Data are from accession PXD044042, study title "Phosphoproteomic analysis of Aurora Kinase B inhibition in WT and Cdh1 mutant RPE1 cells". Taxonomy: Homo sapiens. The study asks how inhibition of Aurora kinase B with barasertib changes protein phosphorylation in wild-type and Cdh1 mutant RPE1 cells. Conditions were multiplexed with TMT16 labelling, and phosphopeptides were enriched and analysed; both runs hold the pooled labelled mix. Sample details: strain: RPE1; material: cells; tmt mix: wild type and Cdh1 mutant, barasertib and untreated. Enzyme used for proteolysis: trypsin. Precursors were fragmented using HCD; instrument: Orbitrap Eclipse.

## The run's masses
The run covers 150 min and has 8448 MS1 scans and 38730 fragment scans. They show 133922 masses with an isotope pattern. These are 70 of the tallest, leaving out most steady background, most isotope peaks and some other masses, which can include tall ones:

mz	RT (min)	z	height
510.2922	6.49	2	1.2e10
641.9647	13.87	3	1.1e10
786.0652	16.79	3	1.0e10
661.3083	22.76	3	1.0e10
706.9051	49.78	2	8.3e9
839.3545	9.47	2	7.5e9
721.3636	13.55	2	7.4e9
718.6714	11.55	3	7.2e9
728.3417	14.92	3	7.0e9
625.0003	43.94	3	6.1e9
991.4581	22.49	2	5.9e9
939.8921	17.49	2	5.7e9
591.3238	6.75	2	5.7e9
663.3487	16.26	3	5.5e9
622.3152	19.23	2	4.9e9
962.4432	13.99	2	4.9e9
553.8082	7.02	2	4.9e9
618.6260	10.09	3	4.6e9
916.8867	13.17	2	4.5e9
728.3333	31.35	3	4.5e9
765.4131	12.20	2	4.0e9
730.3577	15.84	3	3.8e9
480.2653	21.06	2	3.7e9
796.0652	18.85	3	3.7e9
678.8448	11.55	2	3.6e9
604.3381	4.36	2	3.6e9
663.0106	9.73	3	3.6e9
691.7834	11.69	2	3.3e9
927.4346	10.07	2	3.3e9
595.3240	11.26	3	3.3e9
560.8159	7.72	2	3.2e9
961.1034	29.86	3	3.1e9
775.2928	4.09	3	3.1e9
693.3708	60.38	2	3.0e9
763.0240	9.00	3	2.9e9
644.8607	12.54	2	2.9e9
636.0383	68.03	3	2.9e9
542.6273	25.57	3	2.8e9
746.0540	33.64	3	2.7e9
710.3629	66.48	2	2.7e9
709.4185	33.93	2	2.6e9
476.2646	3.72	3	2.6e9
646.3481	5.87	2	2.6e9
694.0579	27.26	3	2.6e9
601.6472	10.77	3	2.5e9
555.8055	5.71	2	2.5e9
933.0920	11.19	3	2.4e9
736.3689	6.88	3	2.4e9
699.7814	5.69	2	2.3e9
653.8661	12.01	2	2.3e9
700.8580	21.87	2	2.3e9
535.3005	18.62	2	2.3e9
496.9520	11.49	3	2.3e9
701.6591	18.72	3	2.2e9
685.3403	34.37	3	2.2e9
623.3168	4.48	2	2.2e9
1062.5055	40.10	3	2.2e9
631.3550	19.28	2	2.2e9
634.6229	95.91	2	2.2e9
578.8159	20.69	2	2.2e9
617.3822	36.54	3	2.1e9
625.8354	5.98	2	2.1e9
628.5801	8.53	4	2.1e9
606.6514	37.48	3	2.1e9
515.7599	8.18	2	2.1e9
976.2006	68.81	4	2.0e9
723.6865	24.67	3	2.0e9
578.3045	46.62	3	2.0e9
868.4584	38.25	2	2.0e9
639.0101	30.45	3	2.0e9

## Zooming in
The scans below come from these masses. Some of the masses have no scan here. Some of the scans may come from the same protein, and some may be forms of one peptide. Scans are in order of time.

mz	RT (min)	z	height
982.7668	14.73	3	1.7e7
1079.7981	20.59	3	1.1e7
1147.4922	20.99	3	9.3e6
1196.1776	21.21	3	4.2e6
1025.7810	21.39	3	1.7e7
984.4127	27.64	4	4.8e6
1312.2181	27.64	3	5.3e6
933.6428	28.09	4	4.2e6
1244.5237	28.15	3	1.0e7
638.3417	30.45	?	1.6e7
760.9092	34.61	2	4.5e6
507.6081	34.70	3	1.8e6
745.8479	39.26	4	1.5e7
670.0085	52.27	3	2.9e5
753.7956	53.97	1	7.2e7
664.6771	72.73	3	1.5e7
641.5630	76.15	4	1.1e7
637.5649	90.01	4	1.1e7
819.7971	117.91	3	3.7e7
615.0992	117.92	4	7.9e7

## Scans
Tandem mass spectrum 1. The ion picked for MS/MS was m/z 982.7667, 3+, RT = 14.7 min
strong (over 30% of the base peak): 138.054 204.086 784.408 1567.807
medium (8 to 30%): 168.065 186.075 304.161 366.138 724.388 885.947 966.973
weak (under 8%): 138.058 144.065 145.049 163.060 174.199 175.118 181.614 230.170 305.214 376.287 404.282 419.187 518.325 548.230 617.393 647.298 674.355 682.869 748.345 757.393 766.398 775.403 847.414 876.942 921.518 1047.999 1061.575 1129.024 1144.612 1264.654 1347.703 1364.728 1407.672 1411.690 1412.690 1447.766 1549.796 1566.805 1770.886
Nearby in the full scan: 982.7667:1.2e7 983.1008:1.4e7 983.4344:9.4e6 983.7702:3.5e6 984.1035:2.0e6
Likeliest peptide: (+304.21)-VN(+1581.56)VTVEDER, 0.90
Source protein: Tissue factor (F3, P13726)
Fragment annotation: {"138.054": "HexNAc fragment", "204.086": "HexNAc", "784.408": "Y1(2+)", "1567.807": "Y1", "168.065": "HexNAc-2H2O", "304.161": "y2", "186.075": "HexNAc-H2O", "885.947": "Y2(2+)", "366.138": "HexHexNAc", "966.973": "Y3(2+)", "144.065": "HexNAc fragment", "1364.728": "Y0", "682.869": "Y0(2+)", "1047.999": "Y4(2+)", "175.118": "y1", "404.282": "b1", "419.187": "y3", "1770.886": "Y2", "1061.575": "b7", "748.345": "y6", "376.287": "a1", "1129.024": "Y5(2+)", "305.214": "whole tag", "847.414": "y7", "548.230": "y4", "617.393": "b3", "518.325": "b2", "647.298": "y5"}

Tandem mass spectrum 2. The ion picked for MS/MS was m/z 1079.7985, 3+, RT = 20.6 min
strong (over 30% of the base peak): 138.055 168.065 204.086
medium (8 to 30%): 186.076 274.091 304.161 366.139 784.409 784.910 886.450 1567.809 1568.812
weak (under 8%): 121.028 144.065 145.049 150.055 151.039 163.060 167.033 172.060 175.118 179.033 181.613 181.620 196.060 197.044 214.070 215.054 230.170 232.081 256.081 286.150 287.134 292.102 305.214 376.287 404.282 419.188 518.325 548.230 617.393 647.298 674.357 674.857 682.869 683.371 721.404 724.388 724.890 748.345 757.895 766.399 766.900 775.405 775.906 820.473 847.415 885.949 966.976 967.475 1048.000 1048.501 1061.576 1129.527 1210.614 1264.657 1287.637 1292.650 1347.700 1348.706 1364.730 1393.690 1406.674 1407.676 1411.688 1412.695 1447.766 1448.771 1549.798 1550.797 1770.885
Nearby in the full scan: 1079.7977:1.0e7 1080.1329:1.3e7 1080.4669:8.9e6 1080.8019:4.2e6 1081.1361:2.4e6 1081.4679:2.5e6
Likeliest peptide: (+304.21)-VN(+1872.65)VTVEDER, 0.90
Source protein: Tissue factor (F3, P13726)
Fragment annotation: {"138.055": "HexNAc fragment", "204.086": "HexNAc", "168.065": "HexNAc-2H2O", "304.161": "y2", "1568.812": "Y1 M+1", "784.910": "Y1(2+) M+1", "274.091": "NeuAc-H2O", "1567.809": "Y1", "784.409": "Y1(2+)", "186.076": "HexNAc-H2O", "366.139": "HexHexNAc", "886.450": "Y2(2+) M+1", "885.949": "Y2(2+)", "144.065": "HexNAc fragment", "292.102": "NeuAc", "967.475": "Y3(2+) M+1", "175.118": "y1", "404.282": "b1", "1364.730": "Y0", "966.976": "Y3(2+)", "1048.501": "Y4(2+) M+1", "683.371": "Y0(2+) M+1", "682.869": "Y0(2+)", "419.188": "y3", "1048.000": "Y4(2+)", "1061.576": "b7", "1770.885": "Y2", "376.287": "a1", "748.345": "y6", "286.150": "y2-H2O", "287.134": "y2-NH3", "548.230": "y4", "847.415": "y7", "305.214": "whole tag", "647.298": "y5", "617.393": "b3", "518.325": "b2"}

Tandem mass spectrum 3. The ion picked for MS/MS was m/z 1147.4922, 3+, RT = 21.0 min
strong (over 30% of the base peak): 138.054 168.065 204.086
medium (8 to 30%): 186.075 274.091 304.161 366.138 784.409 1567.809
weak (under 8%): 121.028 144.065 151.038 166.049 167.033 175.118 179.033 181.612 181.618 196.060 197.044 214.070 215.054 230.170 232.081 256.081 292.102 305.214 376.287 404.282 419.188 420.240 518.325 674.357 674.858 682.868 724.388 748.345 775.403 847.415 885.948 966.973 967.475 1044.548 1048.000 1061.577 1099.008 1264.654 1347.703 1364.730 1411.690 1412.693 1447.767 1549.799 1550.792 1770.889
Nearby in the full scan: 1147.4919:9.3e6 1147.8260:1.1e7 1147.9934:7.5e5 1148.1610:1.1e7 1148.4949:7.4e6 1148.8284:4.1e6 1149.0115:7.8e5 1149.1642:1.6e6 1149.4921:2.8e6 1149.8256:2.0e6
Likeliest peptide: (+304.21)-VN(+2075.73)VTVEDER, 0.90
Source protein: Tissue factor (F3, P13726)
Fragment annotation: {"138.054": "HexNAc fragment", "204.086": "HexNAc", "168.065": "HexNAc-2H2O", "274.091": "NeuAc-H2O", "186.075": "HexNAc-H2O", "1567.809": "Y1", "304.161": "y2", "784.409": "Y1(2+)", "366.138": "HexHexNAc", "885.948": "Y2(2+)", "144.065": "HexNAc fragment", "292.102": "NeuAc", "967.475": "Y3(2+) M+1", "1364.730": "Y0", "966.973": "Y3(2+)", "175.118": "y1", "404.282": "b1", "682.868": "Y0(2+)", "1048.000": "Y4(2+)", "748.345": "y6", "419.188": "y3", "305.214": "whole tag", "376.287": "a1", "1061.577": "b7", "1770.889": "Y2", "847.415": "y7", "1044.548": "b7-NH3", "518.325": "b2"}

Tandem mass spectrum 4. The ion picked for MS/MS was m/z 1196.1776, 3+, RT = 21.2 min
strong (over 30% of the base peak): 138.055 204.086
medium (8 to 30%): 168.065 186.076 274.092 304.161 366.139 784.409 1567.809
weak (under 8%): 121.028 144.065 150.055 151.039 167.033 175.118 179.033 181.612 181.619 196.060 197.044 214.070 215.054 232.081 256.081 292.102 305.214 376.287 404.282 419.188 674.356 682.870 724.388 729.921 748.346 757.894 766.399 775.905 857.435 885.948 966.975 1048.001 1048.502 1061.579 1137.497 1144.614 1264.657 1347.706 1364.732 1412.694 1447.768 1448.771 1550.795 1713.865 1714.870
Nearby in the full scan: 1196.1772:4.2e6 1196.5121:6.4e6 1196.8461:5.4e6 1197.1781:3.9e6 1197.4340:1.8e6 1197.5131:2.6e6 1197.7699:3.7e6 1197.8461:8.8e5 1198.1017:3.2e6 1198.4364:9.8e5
Likeliest peptide: (+304.21)-VN(+2221.79)VTVEDER, 0.90
Source protein: Tissue factor (F3, P13726)
Fragment annotation: {"138.055": "HexNAc fragment", "204.086": "HexNAc", "168.065": "HexNAc-2H2O", "274.092": "NeuAc-H2O", "784.409": "Y1(2+)", "186.076": "HexNAc-H2O", "366.139": "HexHexNAc", "304.161": "y2", "1567.809": "Y1", "885.948": "Y2(2+)", "144.065": "HexNAc fragment", "292.102": "NeuAc", "966.975": "Y3(2+)", "1048.502": "Y4(2+) M+1", "1714.870": "Y1+Fuc M+1", "175.118": "y1", "404.282": "b1", "1713.865": "Y1+Fuc", "1364.732": "Y0", "1048.001": "Y4(2+)", "682.870": "Y0(2+)", "748.346": "y6", "419.188": "y3", "376.287": "a1", "857.435": "Y1+Fuc(2+)", "305.214": "whole tag", "1061.579": "b7"}

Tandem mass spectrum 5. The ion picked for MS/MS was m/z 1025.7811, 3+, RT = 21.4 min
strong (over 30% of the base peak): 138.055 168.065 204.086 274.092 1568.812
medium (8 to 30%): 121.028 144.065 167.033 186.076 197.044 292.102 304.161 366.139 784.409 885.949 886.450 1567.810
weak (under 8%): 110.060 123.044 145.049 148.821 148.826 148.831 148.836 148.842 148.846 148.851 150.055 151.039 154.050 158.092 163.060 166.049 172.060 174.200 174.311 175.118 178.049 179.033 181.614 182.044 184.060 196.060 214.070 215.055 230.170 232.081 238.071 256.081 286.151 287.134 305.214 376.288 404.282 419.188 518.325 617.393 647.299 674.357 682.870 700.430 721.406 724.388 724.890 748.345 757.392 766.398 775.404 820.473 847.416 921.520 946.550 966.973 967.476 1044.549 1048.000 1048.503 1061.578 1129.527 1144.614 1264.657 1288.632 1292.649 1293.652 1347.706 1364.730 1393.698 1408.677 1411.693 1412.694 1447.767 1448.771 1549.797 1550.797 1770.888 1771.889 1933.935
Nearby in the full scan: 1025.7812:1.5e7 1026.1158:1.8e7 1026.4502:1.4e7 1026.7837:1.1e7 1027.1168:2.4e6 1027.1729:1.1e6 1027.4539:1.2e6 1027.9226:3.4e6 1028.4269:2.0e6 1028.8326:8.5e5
Likeliest peptide: (+304.21)-VN(+1710.60)VTVEDER, 0.90
Source protein: Tissue factor (F3, P13726)
Fragment annotation: {"138.055": "HexNAc fragment", "204.086": "HexNAc", "274.092": "NeuAc-H2O", "1568.812": "Y1 M+1", "168.065": "HexNAc-2H2O", "304.161": "y2", "1567.810": "Y1", "784.409": "Y1(2+)", "186.076": "HexNAc-H2O", "886.450": "Y2(2+) M+1", "292.102": "NeuAc", "366.139": "HexHexNAc", "144.065": "HexNAc fragment", "885.949": "Y2(2+)", "967.476": "Y3(2+) M+1", "175.118": "y1", "404.282": "b1", "1364.730": "Y0", "1048.503": "Y4(2+) M+1", "682.870": "Y0(2+)", "966.973": "Y3(2+)", "1061.578": "b7", "419.188": "y3", "1771.889": "Y2 M+1", "305.214": "whole tag", "748.345": "y6", "1770.888": "Y2", "1048.000": "Y4(2+)", "1044.549": "b7-NH3", "847.416": "y7", "617.393": "b3", "518.325": "b2", "376.288": "a1", "946.550": "b6", "287.134": "y2-NH3", "286.151": "y2-H2O", "647.299": "y5", "158.092": "y1-NH3", "700.430": "b4-H2O"}

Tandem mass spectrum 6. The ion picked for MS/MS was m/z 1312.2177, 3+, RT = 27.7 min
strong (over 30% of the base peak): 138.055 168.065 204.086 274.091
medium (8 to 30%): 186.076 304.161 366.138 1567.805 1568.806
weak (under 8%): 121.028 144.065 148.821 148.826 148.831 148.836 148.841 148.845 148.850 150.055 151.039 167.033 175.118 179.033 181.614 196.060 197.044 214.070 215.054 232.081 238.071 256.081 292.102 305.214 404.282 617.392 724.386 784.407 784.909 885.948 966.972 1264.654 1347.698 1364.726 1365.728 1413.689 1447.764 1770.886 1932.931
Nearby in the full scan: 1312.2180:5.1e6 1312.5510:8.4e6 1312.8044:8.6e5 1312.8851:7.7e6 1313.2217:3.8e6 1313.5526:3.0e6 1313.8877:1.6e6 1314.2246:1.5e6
Likeliest peptide: (+304.21)-VN(+2569.90)VTVEDER, 0.90
Source protein: Tissue factor (F3, P13726)
Fragment annotation: {"138.055": "HexNAc fragment", "204.086": "HexNAc", "274.091": "NeuAc-H2O", "168.065": "HexNAc-2H2O", "186.076": "HexNAc-H2O", "366.138": "HexHexNAc", "304.161": "y2", "1568.806": "Y1 M+1", "1567.805": "Y1", "784.909": "Y1(2+) M+1", "292.102": "NeuAc", "144.065": "HexNAc fragment", "784.407": "Y1(2+)", "175.118": "y1", "885.948": "Y2(2+)", "404.282": "b1", "966.972": "Y3(2+)", "1932.931": "Y3", "1365.728": "Y0 M+1", "305.214": "whole tag", "1364.726": "Y0", "1770.886": "Y2", "617.392": "b3"}

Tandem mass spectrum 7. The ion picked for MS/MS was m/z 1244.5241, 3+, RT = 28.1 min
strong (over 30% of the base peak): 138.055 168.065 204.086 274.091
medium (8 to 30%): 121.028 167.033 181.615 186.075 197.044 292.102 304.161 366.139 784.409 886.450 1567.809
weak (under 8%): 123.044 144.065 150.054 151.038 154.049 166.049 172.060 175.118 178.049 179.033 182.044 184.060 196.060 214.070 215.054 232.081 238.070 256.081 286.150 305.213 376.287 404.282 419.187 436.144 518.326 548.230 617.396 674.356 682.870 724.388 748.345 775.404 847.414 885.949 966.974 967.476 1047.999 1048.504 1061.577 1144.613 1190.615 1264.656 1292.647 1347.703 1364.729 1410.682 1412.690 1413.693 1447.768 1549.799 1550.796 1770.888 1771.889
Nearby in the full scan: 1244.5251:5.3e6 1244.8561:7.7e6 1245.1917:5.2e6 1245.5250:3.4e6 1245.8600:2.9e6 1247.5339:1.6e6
Likeliest peptide: (+304.21)-VN(+2366.83)VTVEDER, 0.90
Source protein: Tissue factor (F3, P13726)
Fragment annotation: {"138.055": "HexNAc fragment", "274.091": "NeuAc-H2O", "204.086": "HexNAc", "168.065": "HexNAc-2H2O", "304.161": "y2", "186.075": "HexNAc-H2O", "1567.809": "Y1", "784.409": "Y1(2+)", "366.139": "HexHexNAc", "292.102": "NeuAc", "886.450": "Y2(2+) M+1", "144.065": "HexNAc fragment", "885.949": "Y2(2+)", "967.476": "Y3(2+) M+1", "1364.729": "Y0", "682.870": "Y0(2+)", "175.118": "y1", "404.282": "b1", "966.974": "Y3(2+)", "1048.504": "Y4(2+) M+1", "419.187": "y3", "1771.889": "Y2 M+1", "1061.577": "b7", "748.345": "y6", "376.287": "a1", "305.213": "whole tag", "847.414": "y7", "548.230": "y4", "1770.888": "Y2", "518.326": "b2", "1047.999": "Y4(2+)", "1190.615": "b8", "286.150": "y2-H2O", "617.396": "b3"}

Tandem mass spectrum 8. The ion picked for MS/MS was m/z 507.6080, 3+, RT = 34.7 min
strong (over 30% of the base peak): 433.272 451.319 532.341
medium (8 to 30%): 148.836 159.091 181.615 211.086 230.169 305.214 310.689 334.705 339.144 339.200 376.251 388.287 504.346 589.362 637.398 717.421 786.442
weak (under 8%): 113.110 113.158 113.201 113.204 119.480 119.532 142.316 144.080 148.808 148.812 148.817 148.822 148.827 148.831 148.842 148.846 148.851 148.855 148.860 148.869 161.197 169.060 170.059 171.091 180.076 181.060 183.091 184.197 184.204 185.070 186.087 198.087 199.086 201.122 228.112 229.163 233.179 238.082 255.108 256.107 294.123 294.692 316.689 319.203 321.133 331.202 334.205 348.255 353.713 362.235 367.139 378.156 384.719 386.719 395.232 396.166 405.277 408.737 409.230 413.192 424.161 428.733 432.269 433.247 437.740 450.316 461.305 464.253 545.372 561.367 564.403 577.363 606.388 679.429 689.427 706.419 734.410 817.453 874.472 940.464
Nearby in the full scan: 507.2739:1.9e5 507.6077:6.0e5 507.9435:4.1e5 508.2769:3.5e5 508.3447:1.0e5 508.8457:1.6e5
Likeliest peptide: (+304.21)-AGVGQS(+79.97)WK(+304.21), 0.99
Source protein: Tissue factor (F3, P13726)
Fragment annotation: {"451.319": "y1", "433.272": "b2", "532.341": "b3", "589.362": "b4", "159.091": "immonium W", "504.346": "a3", "376.251": "b1", "637.398": "y2", "310.689": "y2-NH3(2+)", "305.214": "whole tag", "786.442": "b6-H3PO4", "717.421": "b5", "706.419": "y3-H3PO4", "348.255": "a1", "186.087": "GQ internal", "689.427": "a5", "319.203": "y2(2+)", "405.277": "a2", "353.713": "y3-H3PO4(2+)", "561.367": "a4"}

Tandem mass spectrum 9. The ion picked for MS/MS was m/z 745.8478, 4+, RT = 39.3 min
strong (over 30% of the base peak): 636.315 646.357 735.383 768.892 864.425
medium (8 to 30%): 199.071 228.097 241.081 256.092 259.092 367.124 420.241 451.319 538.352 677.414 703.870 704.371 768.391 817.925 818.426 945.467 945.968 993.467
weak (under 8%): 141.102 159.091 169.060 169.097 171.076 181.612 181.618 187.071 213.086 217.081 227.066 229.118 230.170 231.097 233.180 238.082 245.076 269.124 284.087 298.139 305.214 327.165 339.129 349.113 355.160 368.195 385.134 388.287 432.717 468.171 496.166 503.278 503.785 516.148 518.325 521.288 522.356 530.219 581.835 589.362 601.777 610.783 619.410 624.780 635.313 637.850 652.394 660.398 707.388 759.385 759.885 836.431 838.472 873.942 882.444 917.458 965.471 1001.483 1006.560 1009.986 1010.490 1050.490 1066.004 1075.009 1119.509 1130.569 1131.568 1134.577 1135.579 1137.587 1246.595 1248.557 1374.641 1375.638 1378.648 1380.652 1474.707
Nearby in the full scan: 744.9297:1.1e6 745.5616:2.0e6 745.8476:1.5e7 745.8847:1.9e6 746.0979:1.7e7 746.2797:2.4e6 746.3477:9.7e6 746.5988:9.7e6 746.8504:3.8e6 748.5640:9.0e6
Likeliest peptide: (+304.21)-DTDVEEGS(+79.97)EVEDERPAWNSK(+304.21), 0.99
Source protein: Sodium-dependent neutral amino acid transporter B(0)AT2 (SLC6A15, Q9H2J7)
Fragment annotation: {"636.315": "b3", "735.383": "b4", "864.425": "b5", "768.892": "y10(2+) M+1", "646.357": "y8(2+)", "768.391": "y10(2+)", "818.426": "y11(2+) M+1", "945.968": "y14-H3PO4(2+) M+1", "704.371": "y9(2+) M+1", "703.870": "y9(2+)", "451.319": "y1", "538.352": "y2", "817.925": "y11(2+)", "993.467": "b6", "241.081": "EE-H2O internal", "199.071": "TD-H2O internal", "420.241": "b1", "945.467": "y14-H3PO4(2+)", "259.092": "EE internal", "652.394": "y3", "759.885": "y10-NH3(2+)", "521.288": "b2", "1010.490": "y15-H3PO4(2+) M+1", "159.091": "immonium W", "1006.560": "y6", "305.214": "whole tag", "707.388": "a4", "581.835": "y7(2+)", "169.060": "EG-H2O internal", "836.431": "a5", "759.385": "y10-H2O(2+)", "1119.509": "b8-H3PO4", "637.850": "y8-NH3(2+)", "245.076": "ED internal", "1009.986": "y15-H3PO4(2+)", "187.071": "EG internal", "1050.490": "b7", "229.118": "VE internal", "169.097": "PA internal", "882.444": "y12(2+)", "503.785": "y6(2+)", "231.097": "EE-CO internal", "217.081": "TD internal", "503.278": "b2-H2O", "530.219": "EDER internal", "1248.557": "b9-H3PO4", "227.066": "ED-H2O internal", "965.471": "a6", "838.472": "y4", "141.102": "PA-CO internal"}

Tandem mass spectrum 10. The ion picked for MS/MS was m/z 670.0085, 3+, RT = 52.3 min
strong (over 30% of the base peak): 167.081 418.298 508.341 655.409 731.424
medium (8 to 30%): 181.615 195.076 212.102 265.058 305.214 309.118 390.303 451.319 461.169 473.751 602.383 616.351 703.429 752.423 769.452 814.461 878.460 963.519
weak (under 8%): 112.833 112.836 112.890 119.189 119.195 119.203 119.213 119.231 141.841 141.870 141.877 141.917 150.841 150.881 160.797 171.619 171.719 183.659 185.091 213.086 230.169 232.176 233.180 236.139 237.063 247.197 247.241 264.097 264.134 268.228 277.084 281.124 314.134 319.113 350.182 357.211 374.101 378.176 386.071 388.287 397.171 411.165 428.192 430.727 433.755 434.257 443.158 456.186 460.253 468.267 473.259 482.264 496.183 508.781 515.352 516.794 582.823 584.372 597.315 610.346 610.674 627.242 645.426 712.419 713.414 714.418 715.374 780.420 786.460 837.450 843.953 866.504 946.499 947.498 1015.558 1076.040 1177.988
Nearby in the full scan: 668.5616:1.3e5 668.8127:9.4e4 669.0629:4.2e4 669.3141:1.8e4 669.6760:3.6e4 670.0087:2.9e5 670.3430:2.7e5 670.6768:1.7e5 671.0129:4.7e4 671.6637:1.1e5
Likeliest peptide: (+304.21)-IPSEM(+15.99)PS(+79.97)PNFGK(+304.21), 0.99
Source protein: Sodium-dependent neutral amino acid transporter B(0)AT2 (SLC6A15, Q9H2J7)
Fragment annotation: {"418.298": "b1", "508.341": "y2", "167.081": "PS-H2O internal", "731.424": "b4", "655.409": "y3", "390.303": "a1", "451.319": "y1", "769.452": "y4", "305.214": "whole tag", "878.460": "b5", "814.461": "b5-CH4SO", "212.102": "PN internal", "752.423": "y4-NH3", "461.169": "PSEM(+15.99) internal", "265.058": "PS(+79.97) internal", "602.383": "b3", "703.429": "a4", "866.504": "y5", "314.134": "PSE internal", "584.372": "b3-H2O", "468.267": "y6-H3PO4(2+)", "516.794": "y7-H3PO4(2+)", "515.352": "b2", "185.091": "PS internal", "433.755": "y5(2+)", "277.084": "EM(+15.99) internal", "237.063": "PS(+79.97)-CO internal", "713.414": "b4-H2O"}

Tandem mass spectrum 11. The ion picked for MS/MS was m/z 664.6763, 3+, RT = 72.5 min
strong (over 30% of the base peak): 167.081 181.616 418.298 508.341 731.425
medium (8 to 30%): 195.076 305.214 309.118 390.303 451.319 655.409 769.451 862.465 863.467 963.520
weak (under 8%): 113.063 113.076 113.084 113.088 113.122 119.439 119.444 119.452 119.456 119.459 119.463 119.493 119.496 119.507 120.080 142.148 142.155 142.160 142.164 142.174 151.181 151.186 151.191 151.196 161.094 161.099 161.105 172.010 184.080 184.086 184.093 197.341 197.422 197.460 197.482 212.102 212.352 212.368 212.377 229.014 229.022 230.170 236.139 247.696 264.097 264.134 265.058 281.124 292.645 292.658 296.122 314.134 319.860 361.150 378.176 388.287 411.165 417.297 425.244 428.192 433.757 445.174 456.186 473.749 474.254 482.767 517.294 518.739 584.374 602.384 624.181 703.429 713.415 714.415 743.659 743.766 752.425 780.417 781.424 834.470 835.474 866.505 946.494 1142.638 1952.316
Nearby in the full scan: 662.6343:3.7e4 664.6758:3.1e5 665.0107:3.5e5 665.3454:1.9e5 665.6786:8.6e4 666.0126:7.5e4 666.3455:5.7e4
Compared with scan 10, the neutral mass is about 16.00 Da lighter. Recurring here: scan 10's b3, b4, y1, y2, y3, y4, y5 and y5(2+). Shifted by that mass: scan 10's b5 to 862.465.
Likeliest peptide: (+304.21)-IPSEMPS(+79.97)PNFGK(+304.21), 0.99
Source protein: Sodium-dependent neutral amino acid transporter B(0)AT2 (SLC6A15, Q9H2J7)
Fragment annotation: {"418.298": "b1", "508.341": "y2", "731.425": "b4", "655.409": "y3", "390.303": "a1", "451.319": "y1", "305.214": "whole tag", "769.451": "y4", "862.465": "b5", "752.425": "y4-NH3", "703.429": "a4", "212.102": "PN internal", "602.384": "b3", "314.134": "PSE internal", "866.505": "y5", "265.058": "PS(+79.97) internal", "834.470": "a5", "584.374": "b3-H2O", "296.122": "PSE-H2O internal", "120.080": "immonium F", "433.757": "y5(2+)", "713.415": "b4-H2O", "425.244": "y5-NH3(2+)", "445.174": "PSEM internal"}

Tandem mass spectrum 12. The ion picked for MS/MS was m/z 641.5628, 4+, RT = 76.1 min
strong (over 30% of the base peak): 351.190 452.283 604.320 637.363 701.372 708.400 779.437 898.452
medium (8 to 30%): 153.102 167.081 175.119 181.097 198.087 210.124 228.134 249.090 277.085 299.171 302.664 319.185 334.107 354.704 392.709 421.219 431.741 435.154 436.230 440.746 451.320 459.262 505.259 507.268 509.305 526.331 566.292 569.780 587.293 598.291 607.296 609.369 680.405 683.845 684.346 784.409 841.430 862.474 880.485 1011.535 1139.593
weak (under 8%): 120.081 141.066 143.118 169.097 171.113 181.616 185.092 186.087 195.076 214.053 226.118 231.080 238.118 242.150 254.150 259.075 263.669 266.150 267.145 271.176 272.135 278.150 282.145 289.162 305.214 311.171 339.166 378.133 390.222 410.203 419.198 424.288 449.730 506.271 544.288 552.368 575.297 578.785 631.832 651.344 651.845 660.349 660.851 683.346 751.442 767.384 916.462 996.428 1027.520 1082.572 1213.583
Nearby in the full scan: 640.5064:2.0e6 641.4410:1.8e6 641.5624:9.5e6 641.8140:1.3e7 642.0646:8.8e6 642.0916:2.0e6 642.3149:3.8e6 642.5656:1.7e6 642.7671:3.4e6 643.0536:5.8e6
Likeliest peptide: (+304.21)-FGQAATM(+15.99)EGIGAIGGT(+79.97)PPAFNR, 0.99
Source protein: Non-POU domain-containing octamer-binding protein (NONO, Q15233)
Fragment annotation: {"604.320": "y5", "701.372": "y6", "637.363": "b3", "898.452": "y9-H3PO4", "708.400": "b4", "779.437": "b5", "351.190": "y6(2+)", "452.283": "b1", "509.305": "b2", "392.709": "y7-H3PO4(2+)", "880.485": "b6", "507.268": "y4", "302.664": "y5(2+)", "277.085": "M(+15.99)E internal", "1139.593": "y12-H3PO4", "841.430": "y8-H3PO4", "1011.535": "y10-H3PO4", "862.474": "b6-H2O", "784.409": "y7-H3PO4", "334.107": "M(+15.99)EG internal", "249.090": "TM(+15.99) internal", "609.369": "a3", "436.230": "y3", "175.119": "y1", "684.346": "y6-NH3", "421.219": "y8-H3PO4(2+)", "228.134": "GIG internal", "680.405": "a4", "587.293": "y5-NH3", "299.171": "GIGA internal", "435.154": "TM(+15.99)EG internal", "378.133": "TM(+15.99)E internal", "120.081": "immonium F", "259.075": "M(+15.99)E-H2O internal", "305.214": "whole tag", "171.113": "GI internal", "289.162": "y2", "1213.583": "b9", "272.135": "y2-NH3", "169.097": "PA internal", "424.288": "a1", "143.118": "GI-CO internal", "996.428": "y9", "506.271": "y10-H3PO4(2+)", "231.080": "TM(+15.99)-H2O internal", "242.150": "IGA internal", "186.087": "GQ internal", "1082.572": "y11-H3PO4", "449.730": "y9-H3PO4(2+)", "751.442": "a5", "1027.520": "b7", "266.150": "PPA internal"}

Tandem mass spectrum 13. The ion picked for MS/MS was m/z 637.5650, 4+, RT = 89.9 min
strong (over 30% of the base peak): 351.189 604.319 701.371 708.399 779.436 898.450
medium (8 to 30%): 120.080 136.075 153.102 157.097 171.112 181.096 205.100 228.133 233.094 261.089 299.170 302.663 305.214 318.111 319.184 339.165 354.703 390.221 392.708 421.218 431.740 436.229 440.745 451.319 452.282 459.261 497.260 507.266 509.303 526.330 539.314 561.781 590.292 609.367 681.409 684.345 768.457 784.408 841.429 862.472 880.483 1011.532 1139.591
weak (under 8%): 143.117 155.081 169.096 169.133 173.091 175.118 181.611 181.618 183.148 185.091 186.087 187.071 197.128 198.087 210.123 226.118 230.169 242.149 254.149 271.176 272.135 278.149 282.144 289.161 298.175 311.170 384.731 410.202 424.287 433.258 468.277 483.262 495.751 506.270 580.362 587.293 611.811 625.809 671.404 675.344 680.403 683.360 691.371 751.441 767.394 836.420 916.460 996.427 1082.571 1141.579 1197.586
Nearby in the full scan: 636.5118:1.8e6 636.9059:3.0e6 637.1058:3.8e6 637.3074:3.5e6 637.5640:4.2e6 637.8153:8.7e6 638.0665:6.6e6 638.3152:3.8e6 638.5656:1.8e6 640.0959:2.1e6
Compared with scan 12, the neutral mass is about 15.99 Da lighter. Recurring here: that scan's y2, y3, y4, y5, y5(2+), y6, y6(2+) and y9. Moved by the same mass: scan 12's b7 to 1011.532, b9 to 1197.586.
Likeliest peptide: (+304.21)-FGQAATMEGIGAIGGT(+79.97)PPAFNR, 0.99
Source protein: Non-POU domain-containing octamer-binding protein (NONO, Q15233)
Fragment annotation: {"701.371": "y6", "604.319": "y5", "898.450": "y9-H3PO4", "708.399": "b4", "351.189": "y6(2+)", "779.436": "b5", "509.303": "b2", "452.282": "b1", "862.472": "b6-H2O", "880.483": "b6", "120.080": "immonium F", "392.708": "y7-H3PO4(2+)", "1011.532": "b7", "841.429": "y8-H3PO4", "507.266": "y4", "1139.591": "y12-H3PO4", "302.663": "y5(2+)", "318.111": "MEG internal", "228.133": "GIG internal", "784.408": "y7-H3PO4", "299.170": "GIGA internal", "684.345": "y6-NH3", "205.100": "TM-CO internal", "609.367": "a3", "233.094": "TM internal", "261.089": "ME internal", "305.214": "whole tag", "421.218": "y8-H3PO4(2+)", "436.229": "y3", "171.112": "GI internal", "143.117": "GI-CO internal", "1197.586": "b9", "175.118": "y1", "996.427": "y9", "506.270": "y10-H3PO4(2+)", "289.161": "y2", "680.403": "a4", "155.081": "AT-H2O internal", "186.087": "GQ internal", "242.149": "IGA internal", "187.071": "EG internal", "173.091": "AT internal", "751.441": "a5", "587.293": "y5-NH3", "691.371": "b4-NH3", "169.096": "PA internal", "272.135": "y2-NH3", "424.287": "a1", "1082.571": "y11-H3PO4"}

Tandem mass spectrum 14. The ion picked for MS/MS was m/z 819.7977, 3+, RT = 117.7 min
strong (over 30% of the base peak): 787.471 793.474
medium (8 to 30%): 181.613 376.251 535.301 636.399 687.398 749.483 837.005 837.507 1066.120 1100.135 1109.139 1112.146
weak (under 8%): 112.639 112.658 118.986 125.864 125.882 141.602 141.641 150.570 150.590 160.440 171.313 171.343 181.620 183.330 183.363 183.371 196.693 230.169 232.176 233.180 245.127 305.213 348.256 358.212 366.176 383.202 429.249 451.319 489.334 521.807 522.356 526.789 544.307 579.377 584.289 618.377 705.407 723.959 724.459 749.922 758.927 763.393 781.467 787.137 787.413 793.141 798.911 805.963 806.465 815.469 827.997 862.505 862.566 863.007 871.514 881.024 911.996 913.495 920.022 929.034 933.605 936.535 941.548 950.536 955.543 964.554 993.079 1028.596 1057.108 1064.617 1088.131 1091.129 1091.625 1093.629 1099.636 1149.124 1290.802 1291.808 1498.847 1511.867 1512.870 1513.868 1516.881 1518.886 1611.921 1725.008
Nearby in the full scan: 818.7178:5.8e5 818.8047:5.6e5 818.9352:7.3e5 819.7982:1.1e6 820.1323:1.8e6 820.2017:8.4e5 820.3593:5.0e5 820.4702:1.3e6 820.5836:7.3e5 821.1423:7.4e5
Likeliest peptide: (+304.21)-ALES(+79.97)PERPFLAILGGAK(+304.21), 0.99
Source protein: Phosphoglycerate kinase 1 (PGK1, P00558)
Fragment annotation: {"687.398": "b4-H3PO4", "636.399": "y4", "837.005": "y13(2+)", "376.251": "b1", "749.483": "y5", "535.301": "b7-H3PO4(2+)", "451.319": "y1", "305.213": "whole tag", "618.377": "b3", "489.334": "b2", "579.377": "y3", "933.605": "y7", "1290.802": "y10", "871.514": "y14-H3PO4(2+)", "584.289": "b7(2+)", "348.256": "a1", "724.459": "y11(2+) M+1", "911.996": "y14-NH3(2+)", "522.356": "y2", "723.959": "y11(2+)", "787.137": "precursor-H3PO4(3+)", "806.465": "b12-H3PO4(2+) M+1", "862.566": "y6", "383.202": "PER internal", "913.495": "b6-H3PO4", "862.505": "b13-H3PO4(2+)", "358.212": "PFL internal", "805.963": "b12-H3PO4(2+)", "429.249": "PFLA internal", "827.997": "y13-H2O(2+)"}

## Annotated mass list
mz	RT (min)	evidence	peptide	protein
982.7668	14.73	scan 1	(+304.21)-VN(+1581.56)VTVEDER	F3
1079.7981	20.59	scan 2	(+304.21)-VN(+1872.65)VTVEDER	F3
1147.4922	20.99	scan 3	(+304.21)-VN(+2075.73)VTVEDER	F3
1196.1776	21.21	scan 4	(+304.21)-VN(+2221.79)VTVEDER	F3
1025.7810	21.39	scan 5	(+304.21)-VN(+1710.60)VTVEDER	F3
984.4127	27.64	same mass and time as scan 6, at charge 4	(+304.21)-VN(+2569.90)VTVEDER	F3
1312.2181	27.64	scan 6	(+304.21)-VN(+2569.90)VTVEDER	F3
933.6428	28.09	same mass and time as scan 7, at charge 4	(+304.21)-VN(+2366.83)VTVEDER	F3
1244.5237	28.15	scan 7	(+304.21)-VN(+2366.83)VTVEDER	F3
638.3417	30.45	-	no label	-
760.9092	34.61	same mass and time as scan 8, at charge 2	(+304.21)-AGVGQS(+79.97)WK(+304.21)	F3
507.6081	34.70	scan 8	(+304.21)-AGVGQS(+79.97)WK(+304.21)	F3
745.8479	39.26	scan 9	(+304.21)-DTDVEEGS(+79.97)EVEDERPAWNSK(+304.21)	SLC6A15
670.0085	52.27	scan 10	(+304.21)-IPSEM(+15.99)PS(+79.97)PNFGK(+304.21)	SLC6A15
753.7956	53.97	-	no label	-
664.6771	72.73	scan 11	(+304.21)-IPSEMPS(+79.97)PNFGK(+304.21)	SLC6A15
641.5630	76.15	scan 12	(+304.21)-FGQAATM(+15.99)EGIGAIGGT(+79.97)PPAFNR	NONO
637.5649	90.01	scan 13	(+304.21)-FGQAATMEGIGAIGGT(+79.97)PPAFNR	NONO
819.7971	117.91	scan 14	(+304.21)-ALES(+79.97)PERPFLAILGGAK(+304.21)	PGK1
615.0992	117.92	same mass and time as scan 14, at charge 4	(+304.21)-ALES(+79.97)PERPFLAILGGAK(+304.21)	PGK1

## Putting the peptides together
- Scans 1, 2, 3, 4, 5, 6, 7 and 8: 2 peptides of Tissue factor (F3, P13726). These scans cover residues 155-163 and 280-287 of its 295 residues.
- Scans 9, 10 and 11: 2 peptides of Sodium-dependent neutral amino acid transporter B(0)AT2 (SLC6A15, Q9H2J7). These scans cover residues 48-67 and 681-692 of its 730 residues.